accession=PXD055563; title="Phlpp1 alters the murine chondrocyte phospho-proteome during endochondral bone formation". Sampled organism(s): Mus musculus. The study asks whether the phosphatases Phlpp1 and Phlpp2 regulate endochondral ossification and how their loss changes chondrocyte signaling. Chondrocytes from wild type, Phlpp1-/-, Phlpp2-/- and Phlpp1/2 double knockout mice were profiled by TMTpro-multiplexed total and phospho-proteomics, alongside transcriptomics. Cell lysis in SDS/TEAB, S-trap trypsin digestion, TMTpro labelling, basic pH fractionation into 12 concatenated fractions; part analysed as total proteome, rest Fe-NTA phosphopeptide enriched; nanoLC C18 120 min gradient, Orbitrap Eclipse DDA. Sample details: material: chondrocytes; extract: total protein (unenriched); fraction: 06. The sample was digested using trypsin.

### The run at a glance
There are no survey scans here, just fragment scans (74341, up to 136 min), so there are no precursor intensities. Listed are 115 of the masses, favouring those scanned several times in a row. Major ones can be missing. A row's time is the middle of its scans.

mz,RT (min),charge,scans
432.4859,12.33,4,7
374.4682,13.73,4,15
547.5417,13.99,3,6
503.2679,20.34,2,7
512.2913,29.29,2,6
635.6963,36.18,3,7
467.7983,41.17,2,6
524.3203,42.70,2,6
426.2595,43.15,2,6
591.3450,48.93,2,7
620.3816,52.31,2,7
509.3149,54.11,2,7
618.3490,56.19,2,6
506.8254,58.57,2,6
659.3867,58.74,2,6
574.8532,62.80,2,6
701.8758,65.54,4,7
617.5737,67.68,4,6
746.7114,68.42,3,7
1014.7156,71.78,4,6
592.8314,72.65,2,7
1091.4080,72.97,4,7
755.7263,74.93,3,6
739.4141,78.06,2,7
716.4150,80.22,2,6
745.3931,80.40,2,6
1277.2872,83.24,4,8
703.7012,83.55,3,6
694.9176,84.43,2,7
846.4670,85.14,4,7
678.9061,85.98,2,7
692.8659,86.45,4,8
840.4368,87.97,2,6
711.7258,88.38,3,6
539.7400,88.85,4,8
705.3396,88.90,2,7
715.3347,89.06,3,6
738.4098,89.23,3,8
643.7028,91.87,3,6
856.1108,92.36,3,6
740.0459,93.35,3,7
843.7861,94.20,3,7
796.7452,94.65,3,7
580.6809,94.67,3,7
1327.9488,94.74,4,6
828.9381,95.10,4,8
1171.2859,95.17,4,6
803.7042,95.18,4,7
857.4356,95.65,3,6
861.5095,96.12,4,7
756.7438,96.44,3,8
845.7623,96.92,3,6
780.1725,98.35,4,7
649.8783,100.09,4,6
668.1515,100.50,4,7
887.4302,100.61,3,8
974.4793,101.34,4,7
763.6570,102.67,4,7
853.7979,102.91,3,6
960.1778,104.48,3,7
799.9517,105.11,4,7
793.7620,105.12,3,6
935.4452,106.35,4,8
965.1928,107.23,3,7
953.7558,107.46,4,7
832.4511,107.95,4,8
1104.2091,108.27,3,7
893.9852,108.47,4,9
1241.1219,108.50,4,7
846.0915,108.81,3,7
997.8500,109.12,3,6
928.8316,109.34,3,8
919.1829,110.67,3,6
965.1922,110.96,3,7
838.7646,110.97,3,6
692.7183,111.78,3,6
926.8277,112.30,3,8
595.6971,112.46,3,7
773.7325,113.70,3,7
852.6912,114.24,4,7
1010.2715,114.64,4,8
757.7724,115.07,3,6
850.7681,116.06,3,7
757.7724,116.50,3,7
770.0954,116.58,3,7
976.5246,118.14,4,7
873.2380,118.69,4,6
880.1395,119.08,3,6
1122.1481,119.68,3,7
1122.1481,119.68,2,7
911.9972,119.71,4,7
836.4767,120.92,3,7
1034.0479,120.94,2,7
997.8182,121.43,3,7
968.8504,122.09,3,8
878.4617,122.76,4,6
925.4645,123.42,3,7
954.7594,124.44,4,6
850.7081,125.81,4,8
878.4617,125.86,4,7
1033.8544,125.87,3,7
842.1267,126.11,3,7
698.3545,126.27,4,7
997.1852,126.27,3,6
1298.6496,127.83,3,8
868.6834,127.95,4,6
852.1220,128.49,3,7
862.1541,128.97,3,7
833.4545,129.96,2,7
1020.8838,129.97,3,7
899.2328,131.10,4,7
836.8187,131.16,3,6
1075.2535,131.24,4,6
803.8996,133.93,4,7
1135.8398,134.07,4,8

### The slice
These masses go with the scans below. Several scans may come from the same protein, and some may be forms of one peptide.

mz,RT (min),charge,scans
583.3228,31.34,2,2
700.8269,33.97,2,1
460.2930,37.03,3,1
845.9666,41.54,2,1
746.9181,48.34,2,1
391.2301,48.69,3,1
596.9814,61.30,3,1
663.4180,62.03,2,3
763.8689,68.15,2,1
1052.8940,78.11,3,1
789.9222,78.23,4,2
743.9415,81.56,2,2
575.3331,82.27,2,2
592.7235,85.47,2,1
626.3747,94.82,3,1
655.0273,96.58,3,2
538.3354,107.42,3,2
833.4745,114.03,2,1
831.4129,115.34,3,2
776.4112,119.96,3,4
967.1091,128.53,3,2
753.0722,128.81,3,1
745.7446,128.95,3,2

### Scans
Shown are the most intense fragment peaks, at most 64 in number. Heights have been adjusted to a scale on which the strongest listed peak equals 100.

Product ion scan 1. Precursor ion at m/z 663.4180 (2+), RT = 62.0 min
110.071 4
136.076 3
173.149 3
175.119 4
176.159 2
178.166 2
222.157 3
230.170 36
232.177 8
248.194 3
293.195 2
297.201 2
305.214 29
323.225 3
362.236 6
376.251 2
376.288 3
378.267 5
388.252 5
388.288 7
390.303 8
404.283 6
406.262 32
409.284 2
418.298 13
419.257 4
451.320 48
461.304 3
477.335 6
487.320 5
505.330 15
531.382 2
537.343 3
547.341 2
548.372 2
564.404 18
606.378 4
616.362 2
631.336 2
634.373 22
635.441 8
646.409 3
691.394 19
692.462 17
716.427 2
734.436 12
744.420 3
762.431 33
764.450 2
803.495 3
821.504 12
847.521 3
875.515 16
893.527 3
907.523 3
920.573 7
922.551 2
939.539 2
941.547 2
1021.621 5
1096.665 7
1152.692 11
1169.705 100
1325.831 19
Fragment annotation:
- y1 +K[TMTpro], 451.320
- y2 +L, 564.404
- y3 +A, 635.441
- y4 +G, 692.462
- y5 +E, 821.504
- y6 +V, 920.573
- b1 +[TMTpro]-T, 406.262
- b2 +V, 505.330
- b3 +E, 634.373
- b4 +G, 691.394
- b5 +A, 762.431
- b6 +L, 875.515
- y5-H2O, 803.495
- b2-H2O, 487.320
- b3-H2O, 616.362
- b5-H2O, 744.420
- a1, 378.267
- a2, 477.335
- a3, 606.378
- a5, 734.436
- a6, 847.521
- precursor, 1325.831
- whole tag, 305.214
Possible sequences:
1. [TMTpro]-TVEGALK[TMTpro] (prob. 99%)

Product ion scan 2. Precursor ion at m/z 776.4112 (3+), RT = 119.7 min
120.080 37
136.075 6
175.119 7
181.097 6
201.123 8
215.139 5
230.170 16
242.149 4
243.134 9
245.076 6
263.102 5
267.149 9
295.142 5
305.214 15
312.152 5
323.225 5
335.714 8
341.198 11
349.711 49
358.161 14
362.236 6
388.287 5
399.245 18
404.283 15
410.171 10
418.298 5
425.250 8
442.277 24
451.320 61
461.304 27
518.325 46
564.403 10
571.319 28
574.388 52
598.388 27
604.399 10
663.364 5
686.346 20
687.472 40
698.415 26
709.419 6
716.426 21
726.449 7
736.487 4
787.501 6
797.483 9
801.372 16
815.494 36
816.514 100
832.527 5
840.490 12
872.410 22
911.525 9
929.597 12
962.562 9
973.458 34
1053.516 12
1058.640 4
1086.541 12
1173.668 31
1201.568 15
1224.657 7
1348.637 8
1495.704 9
Fragment annotation:
- y1 +K[TMTpro], 451.320
- y6, 1053.516
- b1 +[TMTpro]-R, 461.304
- b2 +L, 574.388
- b3 +I, 687.472
- b5 +IE, 929.597
- b6 +E, 1058.640
- b7 +D, 1173.668
Possible sequences:
1. [TMTpro]-RLIIEEDTDN[Deamidated]ENEK[TMTpro] (prob. 25%)
2. [TMTpro]-RLIIEEDTDNEN[Deamidated]EK[TMTpro] (prob. 15%)

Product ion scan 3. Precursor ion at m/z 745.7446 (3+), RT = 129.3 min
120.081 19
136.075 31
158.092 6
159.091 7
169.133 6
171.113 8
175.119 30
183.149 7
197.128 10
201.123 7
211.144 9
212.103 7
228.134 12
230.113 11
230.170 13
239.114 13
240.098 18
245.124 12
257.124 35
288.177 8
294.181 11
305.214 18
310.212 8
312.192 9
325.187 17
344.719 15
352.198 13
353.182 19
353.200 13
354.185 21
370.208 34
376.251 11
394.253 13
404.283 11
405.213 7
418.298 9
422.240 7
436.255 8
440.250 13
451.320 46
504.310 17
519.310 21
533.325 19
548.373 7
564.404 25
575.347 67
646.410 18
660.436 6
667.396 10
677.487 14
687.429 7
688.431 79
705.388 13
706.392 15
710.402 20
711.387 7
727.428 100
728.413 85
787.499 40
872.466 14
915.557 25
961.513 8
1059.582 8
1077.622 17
Fragment annotation:
- b1 +[TMTpro]-A, 376.251
- b2 +Q, 504.310
- b3 +A, 575.347
- b4 +L, 688.431
- b5 +V, 787.499
- b6 +Q, 915.557
- y3-H2O, 230.113
- a4, 660.436
- int(PLT-H2O), 294.181
- int(PLT), 312.192
- int(QVAA), 370.208
- int(QYL), 405.213
- int(PLTQ), 440.250
- Y immonium, 136.075
- whole tag, 305.214
Possible sequences:
1. [TMTpro]-AQALVQYLEEPLTQVAAS (prob. 90%)

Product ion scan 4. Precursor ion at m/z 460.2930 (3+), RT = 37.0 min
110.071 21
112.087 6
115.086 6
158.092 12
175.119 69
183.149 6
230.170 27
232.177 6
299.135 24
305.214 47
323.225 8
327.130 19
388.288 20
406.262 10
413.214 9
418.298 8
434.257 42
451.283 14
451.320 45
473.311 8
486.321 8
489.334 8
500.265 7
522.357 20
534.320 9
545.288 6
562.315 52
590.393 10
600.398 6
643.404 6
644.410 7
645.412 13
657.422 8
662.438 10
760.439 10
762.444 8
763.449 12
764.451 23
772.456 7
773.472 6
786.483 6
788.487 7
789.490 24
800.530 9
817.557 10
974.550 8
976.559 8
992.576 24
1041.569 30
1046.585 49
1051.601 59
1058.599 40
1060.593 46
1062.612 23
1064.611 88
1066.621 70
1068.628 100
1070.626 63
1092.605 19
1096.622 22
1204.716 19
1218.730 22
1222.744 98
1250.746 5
Fragment annotation:
- y1 +R, 175.119
- y4 +IPK[TMTpro], 817.557
- y6++ +GA, 473.311
- b1 +[TMTpro]-E, 434.257
- b3 +GA, 562.315
- b5 +IP, 772.456
- y1-NH3, 158.092
- y2-NH3, 590.393
- y4-NH3, 800.530
- a1, 406.262
- a3, 534.320
- R-NH3 immonium, 112.087
- whole tag, 305.214
Possible sequences:
1. [TMTpro]-EGAIPK[TMTpro]R (prob. 45%)

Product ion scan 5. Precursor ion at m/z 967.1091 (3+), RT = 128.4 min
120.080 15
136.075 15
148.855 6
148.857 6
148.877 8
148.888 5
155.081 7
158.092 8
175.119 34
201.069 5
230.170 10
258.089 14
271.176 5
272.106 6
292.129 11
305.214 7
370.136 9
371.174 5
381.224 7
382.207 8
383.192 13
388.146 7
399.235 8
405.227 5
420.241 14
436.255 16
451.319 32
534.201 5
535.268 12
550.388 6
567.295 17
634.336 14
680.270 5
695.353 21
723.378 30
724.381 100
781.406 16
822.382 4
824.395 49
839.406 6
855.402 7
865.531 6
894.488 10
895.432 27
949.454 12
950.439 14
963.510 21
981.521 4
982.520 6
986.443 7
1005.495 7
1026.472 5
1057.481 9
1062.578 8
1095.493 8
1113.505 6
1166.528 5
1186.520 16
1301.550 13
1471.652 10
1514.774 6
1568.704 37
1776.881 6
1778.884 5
Fragment annotation:
- y1 +R, 175.119
- y3 +VM, 405.227
- y7, 855.402
- y8 +M, 986.443
- y9 +A, 1057.481
- y10 +E, 1186.520
- y11 +D, 1301.550
- y13 +GI, 1471.652
- y14 +P, 1568.704
- b1 +[TMTpro]-M, 436.255
- b2 +M, 567.295
- b3 +Q, 695.353
- b4 +E, 824.395
- b5 +A, 895.432
- b6 +M, 1026.472
- b7 +S, 1113.505
- y1-NH3, 158.092
- b7-H2O, 1095.493
- b8-H2O, 1166.528
- int(PGID), 383.192
- F immonium, 120.080
- Y immonium, 136.075
- whole tag, 305.214
Possible sequences:
1. [TMTpro]-MMQEAMSAFPGIDEAMSYAEVMR (prob. 99%)

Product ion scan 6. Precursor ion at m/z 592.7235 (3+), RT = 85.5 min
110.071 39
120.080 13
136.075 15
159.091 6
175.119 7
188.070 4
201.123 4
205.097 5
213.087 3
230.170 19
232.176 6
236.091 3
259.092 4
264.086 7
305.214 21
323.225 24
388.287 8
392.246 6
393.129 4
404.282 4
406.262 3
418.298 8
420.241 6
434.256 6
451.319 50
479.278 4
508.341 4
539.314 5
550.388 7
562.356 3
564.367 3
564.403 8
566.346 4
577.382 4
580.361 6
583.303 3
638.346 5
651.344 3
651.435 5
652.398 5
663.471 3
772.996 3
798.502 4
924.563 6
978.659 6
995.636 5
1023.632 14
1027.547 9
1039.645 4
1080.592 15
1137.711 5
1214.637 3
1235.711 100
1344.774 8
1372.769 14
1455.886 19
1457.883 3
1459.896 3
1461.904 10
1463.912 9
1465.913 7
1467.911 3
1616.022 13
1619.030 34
Fragment annotation:
- y1 +K[TMTpro], 451.319
- y2 +L, 564.403
- y3 +S, 651.435
- y4 +F, 798.502
- y6 +LQ, 1039.645
- b3 +[TMTpro]-K[TMTpro]LQ, 978.659
- F immonium, 120.080
- whole tag, 305.214
Possible sequences:
1. [TMTpro]-K[TMTpro]LQFSLK[TMTpro] (prob. 90%)

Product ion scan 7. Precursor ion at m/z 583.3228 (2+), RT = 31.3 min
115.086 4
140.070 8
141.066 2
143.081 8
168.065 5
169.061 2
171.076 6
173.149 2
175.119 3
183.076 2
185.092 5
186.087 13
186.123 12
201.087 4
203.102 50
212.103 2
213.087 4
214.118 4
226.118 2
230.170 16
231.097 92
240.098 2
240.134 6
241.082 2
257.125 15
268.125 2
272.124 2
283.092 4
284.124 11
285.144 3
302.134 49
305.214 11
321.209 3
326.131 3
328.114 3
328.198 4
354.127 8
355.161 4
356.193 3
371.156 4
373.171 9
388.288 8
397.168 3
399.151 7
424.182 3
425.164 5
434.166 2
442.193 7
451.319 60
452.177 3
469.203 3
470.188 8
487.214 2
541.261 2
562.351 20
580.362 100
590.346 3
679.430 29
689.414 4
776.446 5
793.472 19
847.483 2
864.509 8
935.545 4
Fragment annotation:
- y1 +K[TMTpro], 451.319
- y2 +E, 580.362
- y3 +V, 679.430
- y4 +N, 793.472
- y5 +A, 864.509
- y6 +A, 935.545
- b2 +TE, 231.097
- b3 +A, 302.134
- b4 +A, 373.171
- b5 +N, 487.214
- y2-H2O, 562.351
- y4-NH3, 776.446
- y5-NH3, 847.483
- b2-H2O, 213.087
- b3-H2O, 284.124
- b4-H2O, 355.161
- b5-H2O, 469.203
- b5-NH3, 470.188
- a2, 203.102
- int(AA-CO), 115.086
- int(AA), 143.081
- int(EA-H2O), 183.076
- int(AN), 186.087
- int(NV-CO), 186.123
- int(EA), 201.087
- int(NV), 214.118
- int(AAN), 257.125
- int(EAA), 272.124
- int(AANV), 356.193
- whole tag, 305.214
Possible sequences:
1. TEAANVEK[TMTpro] (prob. 99%)

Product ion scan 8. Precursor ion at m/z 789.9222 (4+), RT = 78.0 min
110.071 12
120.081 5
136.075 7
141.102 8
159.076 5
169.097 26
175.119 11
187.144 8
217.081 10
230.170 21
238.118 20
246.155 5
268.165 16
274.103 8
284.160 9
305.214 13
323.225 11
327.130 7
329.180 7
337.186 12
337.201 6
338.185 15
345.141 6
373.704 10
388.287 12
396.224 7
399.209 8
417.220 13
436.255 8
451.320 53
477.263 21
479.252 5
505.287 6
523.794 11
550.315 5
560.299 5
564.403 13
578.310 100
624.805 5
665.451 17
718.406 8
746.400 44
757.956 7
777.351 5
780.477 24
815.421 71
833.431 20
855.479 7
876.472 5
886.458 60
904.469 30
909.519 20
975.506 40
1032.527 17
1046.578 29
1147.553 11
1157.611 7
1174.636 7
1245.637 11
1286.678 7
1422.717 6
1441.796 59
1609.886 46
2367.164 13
Fragment annotation:
- y1 +K[TMTpro], 451.320
- y2 +I, 564.403
- y3 +T, 665.451
- y4 +D, 780.477
- y5 +E, 909.519
- y6 +H, 1046.578
- y6++, 523.794
- y7 +Q, 1174.636
- y10 +PAV, 1441.796
- y12 +PA, 1609.886
- b2 +[TMTpro]-GD, 477.263
- b3 +T, 578.310
- b5 +PA, 746.400
- b6 +S, 833.431
- b7 +A, 904.469
- b8 +A, 975.506
- b9 +G, 1032.527
- b10 +D, 1147.553
- y7-NH3, 1157.611
- b3-H2O, 560.299
- b6-H2O, 815.421
- b7-H2O, 886.458
- a3, 550.315
- a5, 718.406
- a7, 876.472
- int(PA-CO), 141.102
- int(AS), 159.076
- int(PA), 169.097
- int(DT), 217.081
- int(VPA), 268.165
- int(GDT), 274.103
- int(SVP), 284.160
- int(PAPA), 337.186
- int(AGDT), 345.141
- int(PAVQ), 396.224
- int(PAPAV), 436.255
- H immonium, 110.071
- whole tag, 305.214
Possible sequences:
1. [TMTpro]-GDTPASAAGDTLSVPAPAVQHEDTIK[TMTpro] (prob. 99%)

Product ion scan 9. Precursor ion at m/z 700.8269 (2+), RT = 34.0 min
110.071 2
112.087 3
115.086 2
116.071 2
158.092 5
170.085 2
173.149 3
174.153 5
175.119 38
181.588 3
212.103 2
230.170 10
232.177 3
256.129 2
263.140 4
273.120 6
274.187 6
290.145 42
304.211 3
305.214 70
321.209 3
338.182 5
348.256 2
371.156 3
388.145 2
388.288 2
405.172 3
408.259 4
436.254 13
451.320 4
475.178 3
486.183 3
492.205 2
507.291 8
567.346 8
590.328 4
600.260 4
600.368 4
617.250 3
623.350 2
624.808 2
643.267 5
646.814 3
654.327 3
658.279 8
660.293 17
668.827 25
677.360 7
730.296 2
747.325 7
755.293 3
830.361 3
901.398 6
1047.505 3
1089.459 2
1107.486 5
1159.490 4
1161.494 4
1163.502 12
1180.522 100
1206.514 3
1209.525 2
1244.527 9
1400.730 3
Fragment annotation:
- y1 +R, 175.119
- y2 +D, 290.145
- y3 +D, 405.172
- y4 +S, 492.205
- y6 +PA, 660.293
- y7 +S, 747.325
- b1 +[TMTpro]-M, 436.254
- b2 +A, 507.291
- b3 +M[Oxidation], 654.327
- y1-NH3, 158.092
- y2-NH3, 273.120
- y3-NH3, 388.145
- y4-NH3, 475.178
- y6-NH3, 643.267
- y7-NH3, 730.296
- y8-CH4SO, 830.361
- y9-CH4SO, 901.398
- b3-CH4SO, 590.328
- b4-CH4SO, 677.360
- b8-CH4SO, 1047.505
- a1, 408.259
- precursor-CH4SO++, 668.827
- int(SPA), 256.129
- int(PASD), 371.156
- int(PASDD), 486.183
- R-NH3 immonium, 112.087
- whole tag, 305.214
Possible sequences:
1. [TMTpro]-MAM[Oxidation]SPASDDR (prob. 99%)

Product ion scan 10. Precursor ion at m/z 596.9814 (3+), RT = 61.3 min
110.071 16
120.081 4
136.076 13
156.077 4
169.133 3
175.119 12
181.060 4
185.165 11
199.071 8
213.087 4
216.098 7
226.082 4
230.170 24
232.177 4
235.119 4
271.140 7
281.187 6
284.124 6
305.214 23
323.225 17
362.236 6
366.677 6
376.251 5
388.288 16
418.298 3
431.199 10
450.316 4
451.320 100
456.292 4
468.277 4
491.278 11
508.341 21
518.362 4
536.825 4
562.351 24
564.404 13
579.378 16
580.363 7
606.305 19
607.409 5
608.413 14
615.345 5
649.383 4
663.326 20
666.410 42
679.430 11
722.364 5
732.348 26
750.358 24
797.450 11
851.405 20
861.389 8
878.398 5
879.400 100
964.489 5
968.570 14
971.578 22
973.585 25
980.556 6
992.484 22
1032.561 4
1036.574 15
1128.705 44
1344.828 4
Fragment annotation:
- y1 +K[TMTpro], 451.320
- y2 +Q, 579.378
- y3 +S, 666.410
- y4 +M, 797.450
- b1 +[TMTpro]-G, 362.236
- b2 +E, 491.278
- b3 +D, 606.305
- b4 +G, 663.326
- b5 +S, 750.358
- b6 +E, 879.400
- b7 +L, 992.484
- y2-NH3, 562.351
- y3-NH3, 649.383
- b5-H2O, 732.348
- b6-H2O, 861.389
- a5, 722.364
- a6, 851.405
- a7, 964.489
- int(SQ), 216.098
- whole tag, 305.214
Possible sequences:
1. [TMTpro]-GEDGSELMSQK[TMTpro] (prob. 99%)

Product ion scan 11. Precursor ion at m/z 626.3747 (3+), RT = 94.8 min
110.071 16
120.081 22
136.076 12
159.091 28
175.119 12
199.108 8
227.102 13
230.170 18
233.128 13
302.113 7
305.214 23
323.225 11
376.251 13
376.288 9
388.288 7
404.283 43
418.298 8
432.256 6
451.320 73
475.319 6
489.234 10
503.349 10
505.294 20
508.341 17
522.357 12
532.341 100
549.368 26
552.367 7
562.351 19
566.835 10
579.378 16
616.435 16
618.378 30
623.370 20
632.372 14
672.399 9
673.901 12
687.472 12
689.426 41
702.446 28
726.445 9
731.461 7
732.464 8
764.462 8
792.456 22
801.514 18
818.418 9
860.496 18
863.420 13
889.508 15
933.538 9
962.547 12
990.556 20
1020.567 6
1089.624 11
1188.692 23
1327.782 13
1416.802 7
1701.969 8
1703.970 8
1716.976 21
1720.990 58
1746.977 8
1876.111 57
Fragment annotation:
- y1 +R, 175.119
- y4 +LSG, 432.256
- y6 +TV, 632.372
- y9 +GSL, 889.508
- y10 +T, 990.556
- y11 +V, 1089.624
- y12 +V, 1188.692
- y14 +LD, 1416.802
- b3 +[TMTpro]-RLD, 689.426
- b8++, 566.835
- b10++ +LT, 673.901
- b3-NH3, 672.399
- whole tag, 305.214
Possible sequences:
1. [TMTpro]-RLDVVTGSLTVLSGR (prob. 99%)

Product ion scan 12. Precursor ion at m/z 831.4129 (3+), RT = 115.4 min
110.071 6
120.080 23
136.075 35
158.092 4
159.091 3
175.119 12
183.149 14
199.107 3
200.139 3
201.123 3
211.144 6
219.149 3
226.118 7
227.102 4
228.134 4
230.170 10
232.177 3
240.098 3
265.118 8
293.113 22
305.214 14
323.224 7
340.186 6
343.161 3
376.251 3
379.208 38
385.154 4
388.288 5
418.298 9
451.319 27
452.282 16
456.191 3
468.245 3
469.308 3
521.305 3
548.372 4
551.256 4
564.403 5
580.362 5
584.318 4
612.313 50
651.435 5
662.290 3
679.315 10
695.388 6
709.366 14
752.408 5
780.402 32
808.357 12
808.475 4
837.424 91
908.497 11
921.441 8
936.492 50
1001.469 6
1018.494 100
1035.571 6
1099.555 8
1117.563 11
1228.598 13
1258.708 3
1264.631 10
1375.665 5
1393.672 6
Fragment annotation:
- y1 +R, 175.119
- y3 +GF, 379.208
- y5 +GD, 551.256
- y6 +Q, 679.315
- y7 +E, 808.357
- y8 +L, 921.441
- y9 +P, 1018.494
- y10 +V, 1117.563
- y11 +F, 1264.631
- y12 +E, 1393.672
- b1 +[TMTpro]-F, 452.282
- b2 +C[Carbamidomethyl], 612.313
- b3 +P, 709.366
- b4 +A, 780.402
- b5 +G, 837.424
- b6 +V, 936.492
- b7 +Y, 1099.555
- b8 +E, 1228.598
- b9 +F, 1375.665
- y1-NH3, 158.092
- y6-NH3, 662.290
- y9-NH3, 1001.469
- a2, 584.318
- a4, 752.408
- a6, 908.497
- int(PL-CO), 183.149
- int(PL), 211.144
- int(PAG), 226.118
- int(AGV), 228.134
- int(YE-CO), 265.118
- int(YE), 293.113
- int(PLE), 340.186
- int(PLEQ), 468.245
- F immonium, 120.080
- Y immonium, 136.075
- whole tag, 305.214
Possible sequences:
1. [TMTpro]-FC[Carbamidomethyl]PAGVYEFVPLEQGDGFR (prob. 99%)

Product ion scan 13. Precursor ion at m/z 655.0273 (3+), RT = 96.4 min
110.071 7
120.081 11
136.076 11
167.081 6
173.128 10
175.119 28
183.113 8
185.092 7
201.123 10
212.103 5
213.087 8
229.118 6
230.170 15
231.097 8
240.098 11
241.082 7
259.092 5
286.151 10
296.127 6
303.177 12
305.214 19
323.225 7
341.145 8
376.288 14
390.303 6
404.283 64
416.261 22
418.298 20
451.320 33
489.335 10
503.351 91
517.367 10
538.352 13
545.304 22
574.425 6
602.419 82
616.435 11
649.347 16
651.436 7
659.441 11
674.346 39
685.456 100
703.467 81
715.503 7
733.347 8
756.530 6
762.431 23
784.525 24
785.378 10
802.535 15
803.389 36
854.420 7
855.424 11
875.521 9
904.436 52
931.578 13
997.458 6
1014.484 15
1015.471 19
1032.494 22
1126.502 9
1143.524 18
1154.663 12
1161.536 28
Fragment annotation:
- y1 +R, 175.119
- y2 +Q, 303.177
- y3 +L, 416.261
- y4 +E, 545.304
- y5 +E, 674.346
- y6 +E, 803.389
- y7 +T, 904.436
- y8 +Q, 1032.494
- y9 +E, 1161.536
- b1 +[TMTpro]-V, 404.283
- b2 +V, 503.351
- b3 +V, 602.419
- b4 +T, 703.467
- b5 +V, 802.535
- b6 +E, 931.578
- y2-NH3, 286.151
- y6-H2O, 785.378
- y8-H2O, 1014.484
- y8-NH3, 1015.471
- y9-H2O, 1143.524
- b4-H2O, 685.456
- b5-H2O, 784.525
- a1, 376.288
- a3, 574.425
- precursor-NH3+++, 649.347
- int(VT-CO), 173.128
- int(VT-H2O), 183.113
- int(VT), 201.123
- int(TE-H2O), 213.087
- int(VE), 229.118
- int(TE), 231.097
- int(EE-H2O), 241.082
- int(EE), 259.092
- whole tag, 305.214
Possible sequences:
1. [TMTpro]-VVVTVEQTEEELQR (prob. 99%)

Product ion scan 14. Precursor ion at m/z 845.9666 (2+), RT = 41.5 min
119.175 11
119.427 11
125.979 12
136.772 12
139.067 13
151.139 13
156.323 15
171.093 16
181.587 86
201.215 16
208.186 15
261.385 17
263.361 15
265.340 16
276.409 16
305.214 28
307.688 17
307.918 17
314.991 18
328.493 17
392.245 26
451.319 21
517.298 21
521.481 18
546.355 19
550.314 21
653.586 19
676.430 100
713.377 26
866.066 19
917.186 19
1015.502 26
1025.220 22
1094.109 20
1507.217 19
Fragment annotation:
- y1 +K[TMTpro], 451.319
- y4 +PGA, 676.430
- b1 +[TMTpro]-S, 392.245
- b3 +TG, 550.314
- b4 +Y, 713.377
- b7 +SSQ, 1015.502
- whole tag, 305.214
Possible sequences:
1. [TMTpro]-STGYSSQPGAK[TMTpro] (prob. 80%)

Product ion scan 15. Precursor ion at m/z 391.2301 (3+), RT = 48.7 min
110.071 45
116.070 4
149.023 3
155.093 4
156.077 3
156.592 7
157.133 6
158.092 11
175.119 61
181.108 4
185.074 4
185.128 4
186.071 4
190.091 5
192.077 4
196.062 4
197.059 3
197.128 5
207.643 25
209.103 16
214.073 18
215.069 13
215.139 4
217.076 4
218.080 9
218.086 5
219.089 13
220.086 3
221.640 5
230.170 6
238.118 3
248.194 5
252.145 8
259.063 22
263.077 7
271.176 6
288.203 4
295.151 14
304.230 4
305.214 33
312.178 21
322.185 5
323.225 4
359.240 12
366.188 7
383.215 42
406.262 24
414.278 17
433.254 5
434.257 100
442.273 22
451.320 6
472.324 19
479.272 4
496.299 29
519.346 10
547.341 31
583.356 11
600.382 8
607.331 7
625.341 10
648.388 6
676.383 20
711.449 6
Fragment annotation:
- y1 +R, 175.119
- y2 +H, 312.178
- y2++, 156.592
- y3 +A, 383.215
- y4 +L, 496.299
- y5 +E, 625.341
- b1 +[TMTpro]-E, 434.257
- b2 +L, 547.341
- b3 +E, 676.383
- y1-NH3, 158.092
- y2-NH3, 295.151
- y3-NH3, 366.188
- y4-NH3, 479.272
- y5-H2O, 607.331
- a1, 406.262
- a2, 519.346
- a3, 648.388
- int(LA-CO), 157.133
- int(AH-CO), 181.108
- int(LA), 185.128
- int(AH), 209.103
- int(LAH), 322.185
- H immonium, 110.071
- whole tag, 305.214
Possible sequences:
1. [TMTpro]-ELELAHR (prob. 99%)

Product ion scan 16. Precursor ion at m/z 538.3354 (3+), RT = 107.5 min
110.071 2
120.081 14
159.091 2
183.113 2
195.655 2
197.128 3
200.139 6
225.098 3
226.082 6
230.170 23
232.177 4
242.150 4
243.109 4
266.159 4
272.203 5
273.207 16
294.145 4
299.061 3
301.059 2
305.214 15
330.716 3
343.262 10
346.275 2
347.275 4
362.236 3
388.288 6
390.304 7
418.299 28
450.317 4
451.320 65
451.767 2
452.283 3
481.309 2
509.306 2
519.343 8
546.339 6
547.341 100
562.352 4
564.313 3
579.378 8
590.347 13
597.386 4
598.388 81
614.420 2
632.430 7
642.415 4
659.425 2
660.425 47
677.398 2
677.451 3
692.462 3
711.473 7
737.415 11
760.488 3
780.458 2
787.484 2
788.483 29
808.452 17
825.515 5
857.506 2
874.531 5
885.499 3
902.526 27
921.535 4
Fragment annotation:
- y1 +K[TMTpro], 451.320
- y2 +F, 598.388
- y3 +I, 711.473
- y4 +N, 825.515
- b1 +[TMTpro]-I, 418.299
- b2 +E, 547.341
- b3 +I, 660.425
- b4 +Q, 788.483
- b5 +N, 902.526
- b3-H2O, 642.415
- b5-NH3, 885.499
- a1, 390.304
- a2, 519.343
- a3, 632.430
- a4, 760.488
- a5, 874.531
- int(IQ), 242.150
- int(QN), 243.109
- F immonium, 120.081
- whole tag, 305.214
Possible sequences:
1. [TMTpro]-IEIQNIFK[TMTpro] (prob. 99%)

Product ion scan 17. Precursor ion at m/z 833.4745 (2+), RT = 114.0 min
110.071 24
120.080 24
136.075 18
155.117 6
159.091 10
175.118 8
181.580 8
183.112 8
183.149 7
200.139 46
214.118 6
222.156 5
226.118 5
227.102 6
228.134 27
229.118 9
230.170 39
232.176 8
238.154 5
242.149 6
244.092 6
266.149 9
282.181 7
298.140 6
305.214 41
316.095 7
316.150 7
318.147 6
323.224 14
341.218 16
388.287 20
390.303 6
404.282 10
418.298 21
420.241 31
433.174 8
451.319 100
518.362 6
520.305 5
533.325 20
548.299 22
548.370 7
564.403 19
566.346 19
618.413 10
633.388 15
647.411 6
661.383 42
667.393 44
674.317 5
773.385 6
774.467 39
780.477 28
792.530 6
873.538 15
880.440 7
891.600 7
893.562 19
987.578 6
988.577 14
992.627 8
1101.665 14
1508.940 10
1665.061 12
Fragment annotation:
- y1 +K[TMTpro], 451.319
- y2 +D, 566.346
- y3 +T, 667.393
- y4 +I, 780.477
- y5 +L, 893.562
- y6 +V, 992.627
- b2 +NL, 228.134
- b3 +L, 341.218
- b6 +DSM, 674.317
- b7 +V, 773.385
- a2, 200.139
- int(LDS-H2O), 298.140
- int(LDS), 316.150
- int(SMV), 318.147
- int(DSMV), 433.174
- whole tag, 305.214
Possible sequences:
1. NLLDSMVLITDK[TMTpro] (prob. 99%)

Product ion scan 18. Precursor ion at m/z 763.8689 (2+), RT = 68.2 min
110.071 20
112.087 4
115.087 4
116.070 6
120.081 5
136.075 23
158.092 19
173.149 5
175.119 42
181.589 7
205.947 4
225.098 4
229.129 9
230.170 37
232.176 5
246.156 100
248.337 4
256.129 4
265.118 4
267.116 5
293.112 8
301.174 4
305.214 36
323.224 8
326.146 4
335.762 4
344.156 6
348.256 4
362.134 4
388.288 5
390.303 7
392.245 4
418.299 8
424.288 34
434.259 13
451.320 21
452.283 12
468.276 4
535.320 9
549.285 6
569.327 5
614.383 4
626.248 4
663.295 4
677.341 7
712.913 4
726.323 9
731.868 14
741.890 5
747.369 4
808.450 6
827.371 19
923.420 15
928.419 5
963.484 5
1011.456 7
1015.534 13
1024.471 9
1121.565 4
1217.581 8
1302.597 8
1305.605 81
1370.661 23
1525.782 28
Fragment annotation:
- y1 +R, 175.119
- y2 +A, 246.156
- y6, 726.323
- y7 +T, 827.371
- y8 +T, 928.419
- b1 +[TMTpro]-F, 452.283
- y1-NH3, 158.092
- y2-NH3, 229.129
- y3-NH3, 344.156
- y9-CH4SO, 1011.456
- b2-CH4SO, 535.320
- b5-CH4SO, 808.450
- b8-CH4SO, 1217.581
- a1, 424.288
- precursor-CH4SO++, 731.868
- R-NH3 immonium, 112.087
- F immonium, 120.081
- Y immonium, 136.075
- whole tag, 305.214
Possible sequences:
1. [TMTpro]-FM[Oxidation]TTAMYDAR (prob. 99%)

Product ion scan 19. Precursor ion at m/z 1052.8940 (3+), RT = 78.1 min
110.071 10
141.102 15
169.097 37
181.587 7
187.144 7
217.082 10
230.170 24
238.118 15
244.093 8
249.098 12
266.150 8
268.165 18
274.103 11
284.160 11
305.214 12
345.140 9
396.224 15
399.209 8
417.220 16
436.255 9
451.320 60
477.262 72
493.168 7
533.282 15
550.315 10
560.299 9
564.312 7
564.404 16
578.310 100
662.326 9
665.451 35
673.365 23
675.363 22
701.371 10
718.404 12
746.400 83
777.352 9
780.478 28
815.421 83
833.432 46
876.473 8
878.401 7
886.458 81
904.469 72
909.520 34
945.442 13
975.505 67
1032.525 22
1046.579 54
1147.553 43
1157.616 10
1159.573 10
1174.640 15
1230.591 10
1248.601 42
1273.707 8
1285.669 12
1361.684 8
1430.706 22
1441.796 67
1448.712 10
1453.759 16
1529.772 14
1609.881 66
Same neutral mass as scan 8, at another charge and at about the same time. Recurring here: that scan's y2, y3, y4, y5, y6, y7, y10 and y12.
Fragment annotation:
- y1 +K[TMTpro], 451.320
- y2 +I, 564.404
- y3 +T, 665.451
- y4 +D, 780.478
- y5 +E, 909.520
- y6 +H, 1046.579
- y7 +Q, 1174.640
- y8 +V, 1273.707
- y10 +PA, 1441.796
- y12 +PA, 1609.881
- b2 +[TMTpro]-GD, 477.262
- b3 +T, 578.310
- b4 +P, 675.363
- b5 +A, 746.400
- b6 +S, 833.432
- b7 +A, 904.469
- b8 +A, 975.505
- b9 +G, 1032.525
- b10 +D, 1147.553
- b11 +T, 1248.601
- b12 +L, 1361.684
- b13 +S, 1448.712
- y7-NH3, 1157.616
- b3-H2O, 560.299
- b6-H2O, 815.421
- b7-H2O, 886.458
- b11-H2O, 1230.591
- b13-H2O, 1430.706
- b14-H2O, 1529.772
- a3, 550.315
- a5, 718.404
- a7, 876.473
- int(PA-CO), 141.102
- int(PA), 169.097
- int(DT), 217.082
- int(AGD), 244.093
- int(PAP), 266.150
- int(VPA), 268.165
- int(GDT), 274.103
- int(SVP), 284.160
- int(AGDT), 345.140
- int(PAVQ), 396.224
- int(PAPAV), 436.255
- int(PAVQH), 533.282
- int(PAPAVQ), 564.312
- int(PAVQHE), 662.326
- H immonium, 110.071
- whole tag, 305.214
Possible sequences:
1. [TMTpro]-GDTPASAAGDTLSVPAPAVQHEDTIK[TMTpro] (prob. 99%)

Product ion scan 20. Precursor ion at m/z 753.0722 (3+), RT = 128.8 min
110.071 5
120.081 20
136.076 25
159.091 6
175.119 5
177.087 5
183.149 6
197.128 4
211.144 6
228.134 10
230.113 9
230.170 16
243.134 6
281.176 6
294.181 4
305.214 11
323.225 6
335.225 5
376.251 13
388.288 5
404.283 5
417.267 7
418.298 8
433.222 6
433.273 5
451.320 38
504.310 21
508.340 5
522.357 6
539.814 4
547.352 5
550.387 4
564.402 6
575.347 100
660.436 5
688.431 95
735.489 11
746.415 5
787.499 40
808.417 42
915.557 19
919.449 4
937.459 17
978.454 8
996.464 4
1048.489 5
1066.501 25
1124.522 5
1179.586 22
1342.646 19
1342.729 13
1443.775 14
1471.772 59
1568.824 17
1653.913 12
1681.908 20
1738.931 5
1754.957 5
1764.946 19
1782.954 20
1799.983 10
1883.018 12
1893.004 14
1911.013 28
Against scan 3, the neutral mass is about 21.98 Da heavier. Recurring here: scan 3's b1, b2, b3, b4, b5 and b6.
Fragment annotation:
- y2 +AS, 177.087
- y10, 1066.501
- y11 +L, 1179.586
- y12 +Y, 1342.646
- b1 +[TMTpro]-A, 376.251
- b2 +Q, 504.310
- b3 +A, 575.347
- b4 +L, 688.431
- b5 +V, 787.499
- b6 +Q, 915.557
- b9 +YLE[Cation:Na], 1342.729
- b10 +E, 1471.772
- b11 +P, 1568.824
- b12 +L, 1681.908
- b13 +T, 1782.954
- b14 +Q, 1911.013
- y3-H2O, 230.113
- y10-H2O, 1048.489
- b13-H2O, 1764.946
- b14-H2O, 1893.004
- a3, 547.352
- a4, 660.436
- a10, 1443.775
- a12, 1653.913
- a13, 1754.957
- a14, 1883.018
- int(PL-CO), 183.149
- int(PL), 211.144
- int(VQ), 228.134
- Y immonium, 136.076
- whole tag, 305.214
Possible sequences:
1. [TMTpro]-AQALVQYLEEPLTQVAAS + a sodium ion in place of a proton (+21.982 Da) (site open) (prob. 90%)

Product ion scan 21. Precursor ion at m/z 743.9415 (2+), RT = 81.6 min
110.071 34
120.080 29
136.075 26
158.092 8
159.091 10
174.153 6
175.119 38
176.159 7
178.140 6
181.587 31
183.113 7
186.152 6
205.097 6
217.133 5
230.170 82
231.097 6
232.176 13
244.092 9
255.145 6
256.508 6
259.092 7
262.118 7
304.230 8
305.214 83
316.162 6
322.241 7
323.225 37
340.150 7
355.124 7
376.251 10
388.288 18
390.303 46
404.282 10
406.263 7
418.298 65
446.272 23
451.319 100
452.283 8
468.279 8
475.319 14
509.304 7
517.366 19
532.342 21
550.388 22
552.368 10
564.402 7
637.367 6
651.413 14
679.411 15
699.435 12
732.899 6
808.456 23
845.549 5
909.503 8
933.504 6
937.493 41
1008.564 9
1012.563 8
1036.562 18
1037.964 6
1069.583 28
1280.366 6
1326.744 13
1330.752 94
Fragment annotation:
- y1 +K[TMTpro], 451.319
- y2 +V, 550.388
- y6, 1012.563
- y7 +G, 1069.583
- b1 +[TMTpro]-I, 418.298
- b2 +G, 475.319
- b3 +G, 532.342
- b4 +F, 679.411
- b5 +E, 808.456
- b6 +E, 937.493
- b7 +V, 1036.562
- a1, 390.303
- a4, 651.413
- a6, 909.503
- a7, 1008.564
- int(GGF), 262.118
- F immonium, 120.080
- whole tag, 305.214
Possible sequences:
1. [TMTpro]-IGGFEEVK[TMTpro] (prob. 99%)

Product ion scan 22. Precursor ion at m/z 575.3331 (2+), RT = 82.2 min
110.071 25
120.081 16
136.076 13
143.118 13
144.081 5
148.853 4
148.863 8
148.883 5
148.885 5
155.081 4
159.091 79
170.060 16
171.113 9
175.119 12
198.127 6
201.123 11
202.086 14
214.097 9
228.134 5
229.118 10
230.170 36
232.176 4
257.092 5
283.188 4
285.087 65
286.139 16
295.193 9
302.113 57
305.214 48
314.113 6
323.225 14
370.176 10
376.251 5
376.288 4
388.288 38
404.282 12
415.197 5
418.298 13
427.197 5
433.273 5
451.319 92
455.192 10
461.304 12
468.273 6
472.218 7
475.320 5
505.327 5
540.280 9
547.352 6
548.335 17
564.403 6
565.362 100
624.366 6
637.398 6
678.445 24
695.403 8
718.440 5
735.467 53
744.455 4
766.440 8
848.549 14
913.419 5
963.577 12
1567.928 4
Fragment annotation:
- y1 +K[TMTpro], 451.319
- y2 +N, 565.362
- y3 +L, 678.445
- y4 +G, 735.467
- y5 +L, 848.549
- y6 +D, 963.577
- b2 +WD, 302.113
- b3 +L, 415.197
- b4 +G, 472.218
- y2-H2O, 547.352
- y2-NH3, 548.335
- y4-NH3, 718.440
- int(LG-CO), 143.118
- int(LG), 171.113
- int(DL-CO), 201.123
- int(LN), 228.134
- int(DL), 229.118
- int(DLG), 286.139
- W immonium, 159.091
- whole tag, 305.214
Possible sequences:
1. WDLGLNK[TMTpro] (prob. 99%)

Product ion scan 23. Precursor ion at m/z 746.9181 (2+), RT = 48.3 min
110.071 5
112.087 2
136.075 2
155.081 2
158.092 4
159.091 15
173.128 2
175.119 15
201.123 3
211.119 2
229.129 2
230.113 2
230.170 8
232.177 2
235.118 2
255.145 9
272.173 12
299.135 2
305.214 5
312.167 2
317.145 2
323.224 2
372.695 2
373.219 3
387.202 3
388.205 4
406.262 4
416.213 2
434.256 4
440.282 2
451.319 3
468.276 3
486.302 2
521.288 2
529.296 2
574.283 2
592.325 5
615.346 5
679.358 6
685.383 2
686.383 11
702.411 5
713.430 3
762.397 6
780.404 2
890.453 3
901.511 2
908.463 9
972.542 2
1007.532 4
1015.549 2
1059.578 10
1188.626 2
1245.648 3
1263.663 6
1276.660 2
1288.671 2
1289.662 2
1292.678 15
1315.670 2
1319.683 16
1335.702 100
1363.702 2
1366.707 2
Fragment annotation:
- y1 +R, 175.119
- y2 +P, 272.173
- y3 +T, 373.219
- y4 +I, 486.302
- y6 +QV, 713.430
- y8 +ST, 901.511
- y9 +A, 972.542
- y10 +S, 1059.578
- b1 +[TMTpro]-E, 434.256
- b2 +S, 521.288
- b3 +A, 592.325
- b4 +S, 679.358
- b5 +T, 780.404
- b6 +Q, 908.463
- b7 +V, 1007.532
- y1-NH3, 158.092
- y2-NH3, 255.145
- b5-H2O, 762.397
- b6-H2O, 890.453
- a1, 406.262
- int(STQ-H2O), 299.135
- int(STQ), 317.145
- int(STQV), 416.213
- R-NH3 immonium, 112.087
- whole tag, 305.214
Possible sequences:
1. [TMTpro]-ESASTQVITPR (prob. 99%)

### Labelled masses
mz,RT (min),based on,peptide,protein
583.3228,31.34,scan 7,TEAANVEK[TMTpro],Upf1
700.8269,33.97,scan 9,[TMTpro]-MAM[Oxidation]SPASDDR,Gpc1
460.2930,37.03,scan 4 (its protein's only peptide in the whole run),[TMTpro]-EGAIPK[TMTpro]R (only a guess),"Zdbf2, if the peptide is right (rests on one peptide)"
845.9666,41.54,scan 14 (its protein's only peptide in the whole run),[TMTpro]-STGYSSQPGAK[TMTpro] (uncertain),"Washc5, if the peptide is right (rests on one peptide)"
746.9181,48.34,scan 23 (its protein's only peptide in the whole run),[TMTpro]-ESASTQVITPR,Bptf (rests on one peptide)
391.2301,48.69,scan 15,[TMTpro]-ELELAHR,Ctr9
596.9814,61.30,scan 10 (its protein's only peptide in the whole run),[TMTpro]-GEDGSELMSQK[TMTpro],Nfxl1 (rests on one peptide)
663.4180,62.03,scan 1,[TMTpro]-TVEGALK[TMTpro],Immt
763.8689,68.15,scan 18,[TMTpro]-FM[Oxidation]TTAMYDAR,Upf1
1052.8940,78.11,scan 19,[TMTpro]-GDTPASAAGDTLSVPAPAVQHEDTIK[TMTpro],a variant or close relative of Immt
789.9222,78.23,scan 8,[TMTpro]-GDTPASAAGDTLSVPAPAVQHEDTIK[TMTpro],a variant or close relative of Immt
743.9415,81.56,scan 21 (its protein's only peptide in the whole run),[TMTpro]-IGGFEEVK[TMTpro],Slc5a3 (rests on one peptide)
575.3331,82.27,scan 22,WDLGLNK[TMTpro],Upf1
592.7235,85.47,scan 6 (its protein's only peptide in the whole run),[TMTpro]-K[TMTpro]LQFSLK[TMTpro],Btf3 (rests on one peptide)
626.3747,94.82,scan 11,[TMTpro]-RLDVVTGSLTVLSGR,Emilin1
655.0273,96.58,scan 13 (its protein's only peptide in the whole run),[TMTpro]-VVVTVEQTEEELQR,Sptlc1 (rests on one peptide)
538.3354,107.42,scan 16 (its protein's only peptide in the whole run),[TMTpro]-IEIQNIFK[TMTpro],Bag5 (rests on one peptide)
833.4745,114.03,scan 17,NLLDSMVLITDK[TMTpro],Gpc1
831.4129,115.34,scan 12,[TMTpro]-FC[Carbamidomethyl]PAGVYEFVPLEQGDGFR,Etfdh
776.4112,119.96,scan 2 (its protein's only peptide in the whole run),[TMTpro]-RLIIEEDTDN[Deamidated]ENEK[TMTpro] (only a guess),"Bptf, if the peptide is right (rests on one peptide)"
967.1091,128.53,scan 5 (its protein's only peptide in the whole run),[TMTpro]-MMQEAMSAFPGIDEAMSYAEVMR,Get3 (rests on one peptide)
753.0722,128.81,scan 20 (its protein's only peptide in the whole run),[TMTpro]-AQALVQYLEEPLTQVAAS with a sodium ion in place of a proton (+21.982 Da) (unlocalised),Lamtor2 (rests on one peptide)
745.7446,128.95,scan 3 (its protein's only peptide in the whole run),[TMTpro]-AQALVQYLEEPLTQVAAS,Lamtor2 (rests on one peptide)

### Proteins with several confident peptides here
- Scans 1, 8 and 19: 2 peptides of MICOS complex subunit Mic60 (Immt, Q8CAQ8) or of its close relatives.
- Scans 7, 18 and 22: 3 peptides of Regulator of nonsense transcripts 1 (Upf1, Q9EPU0). These scans cover residues 328-334, 774-781 and 935-944 of its 1124 residues.
- Scans 9 and 17: 2 peptides of Glypican-1 (Gpc1, Q9QZF2). These scans cover residues 291-302 and 404-413 of its 557 residues.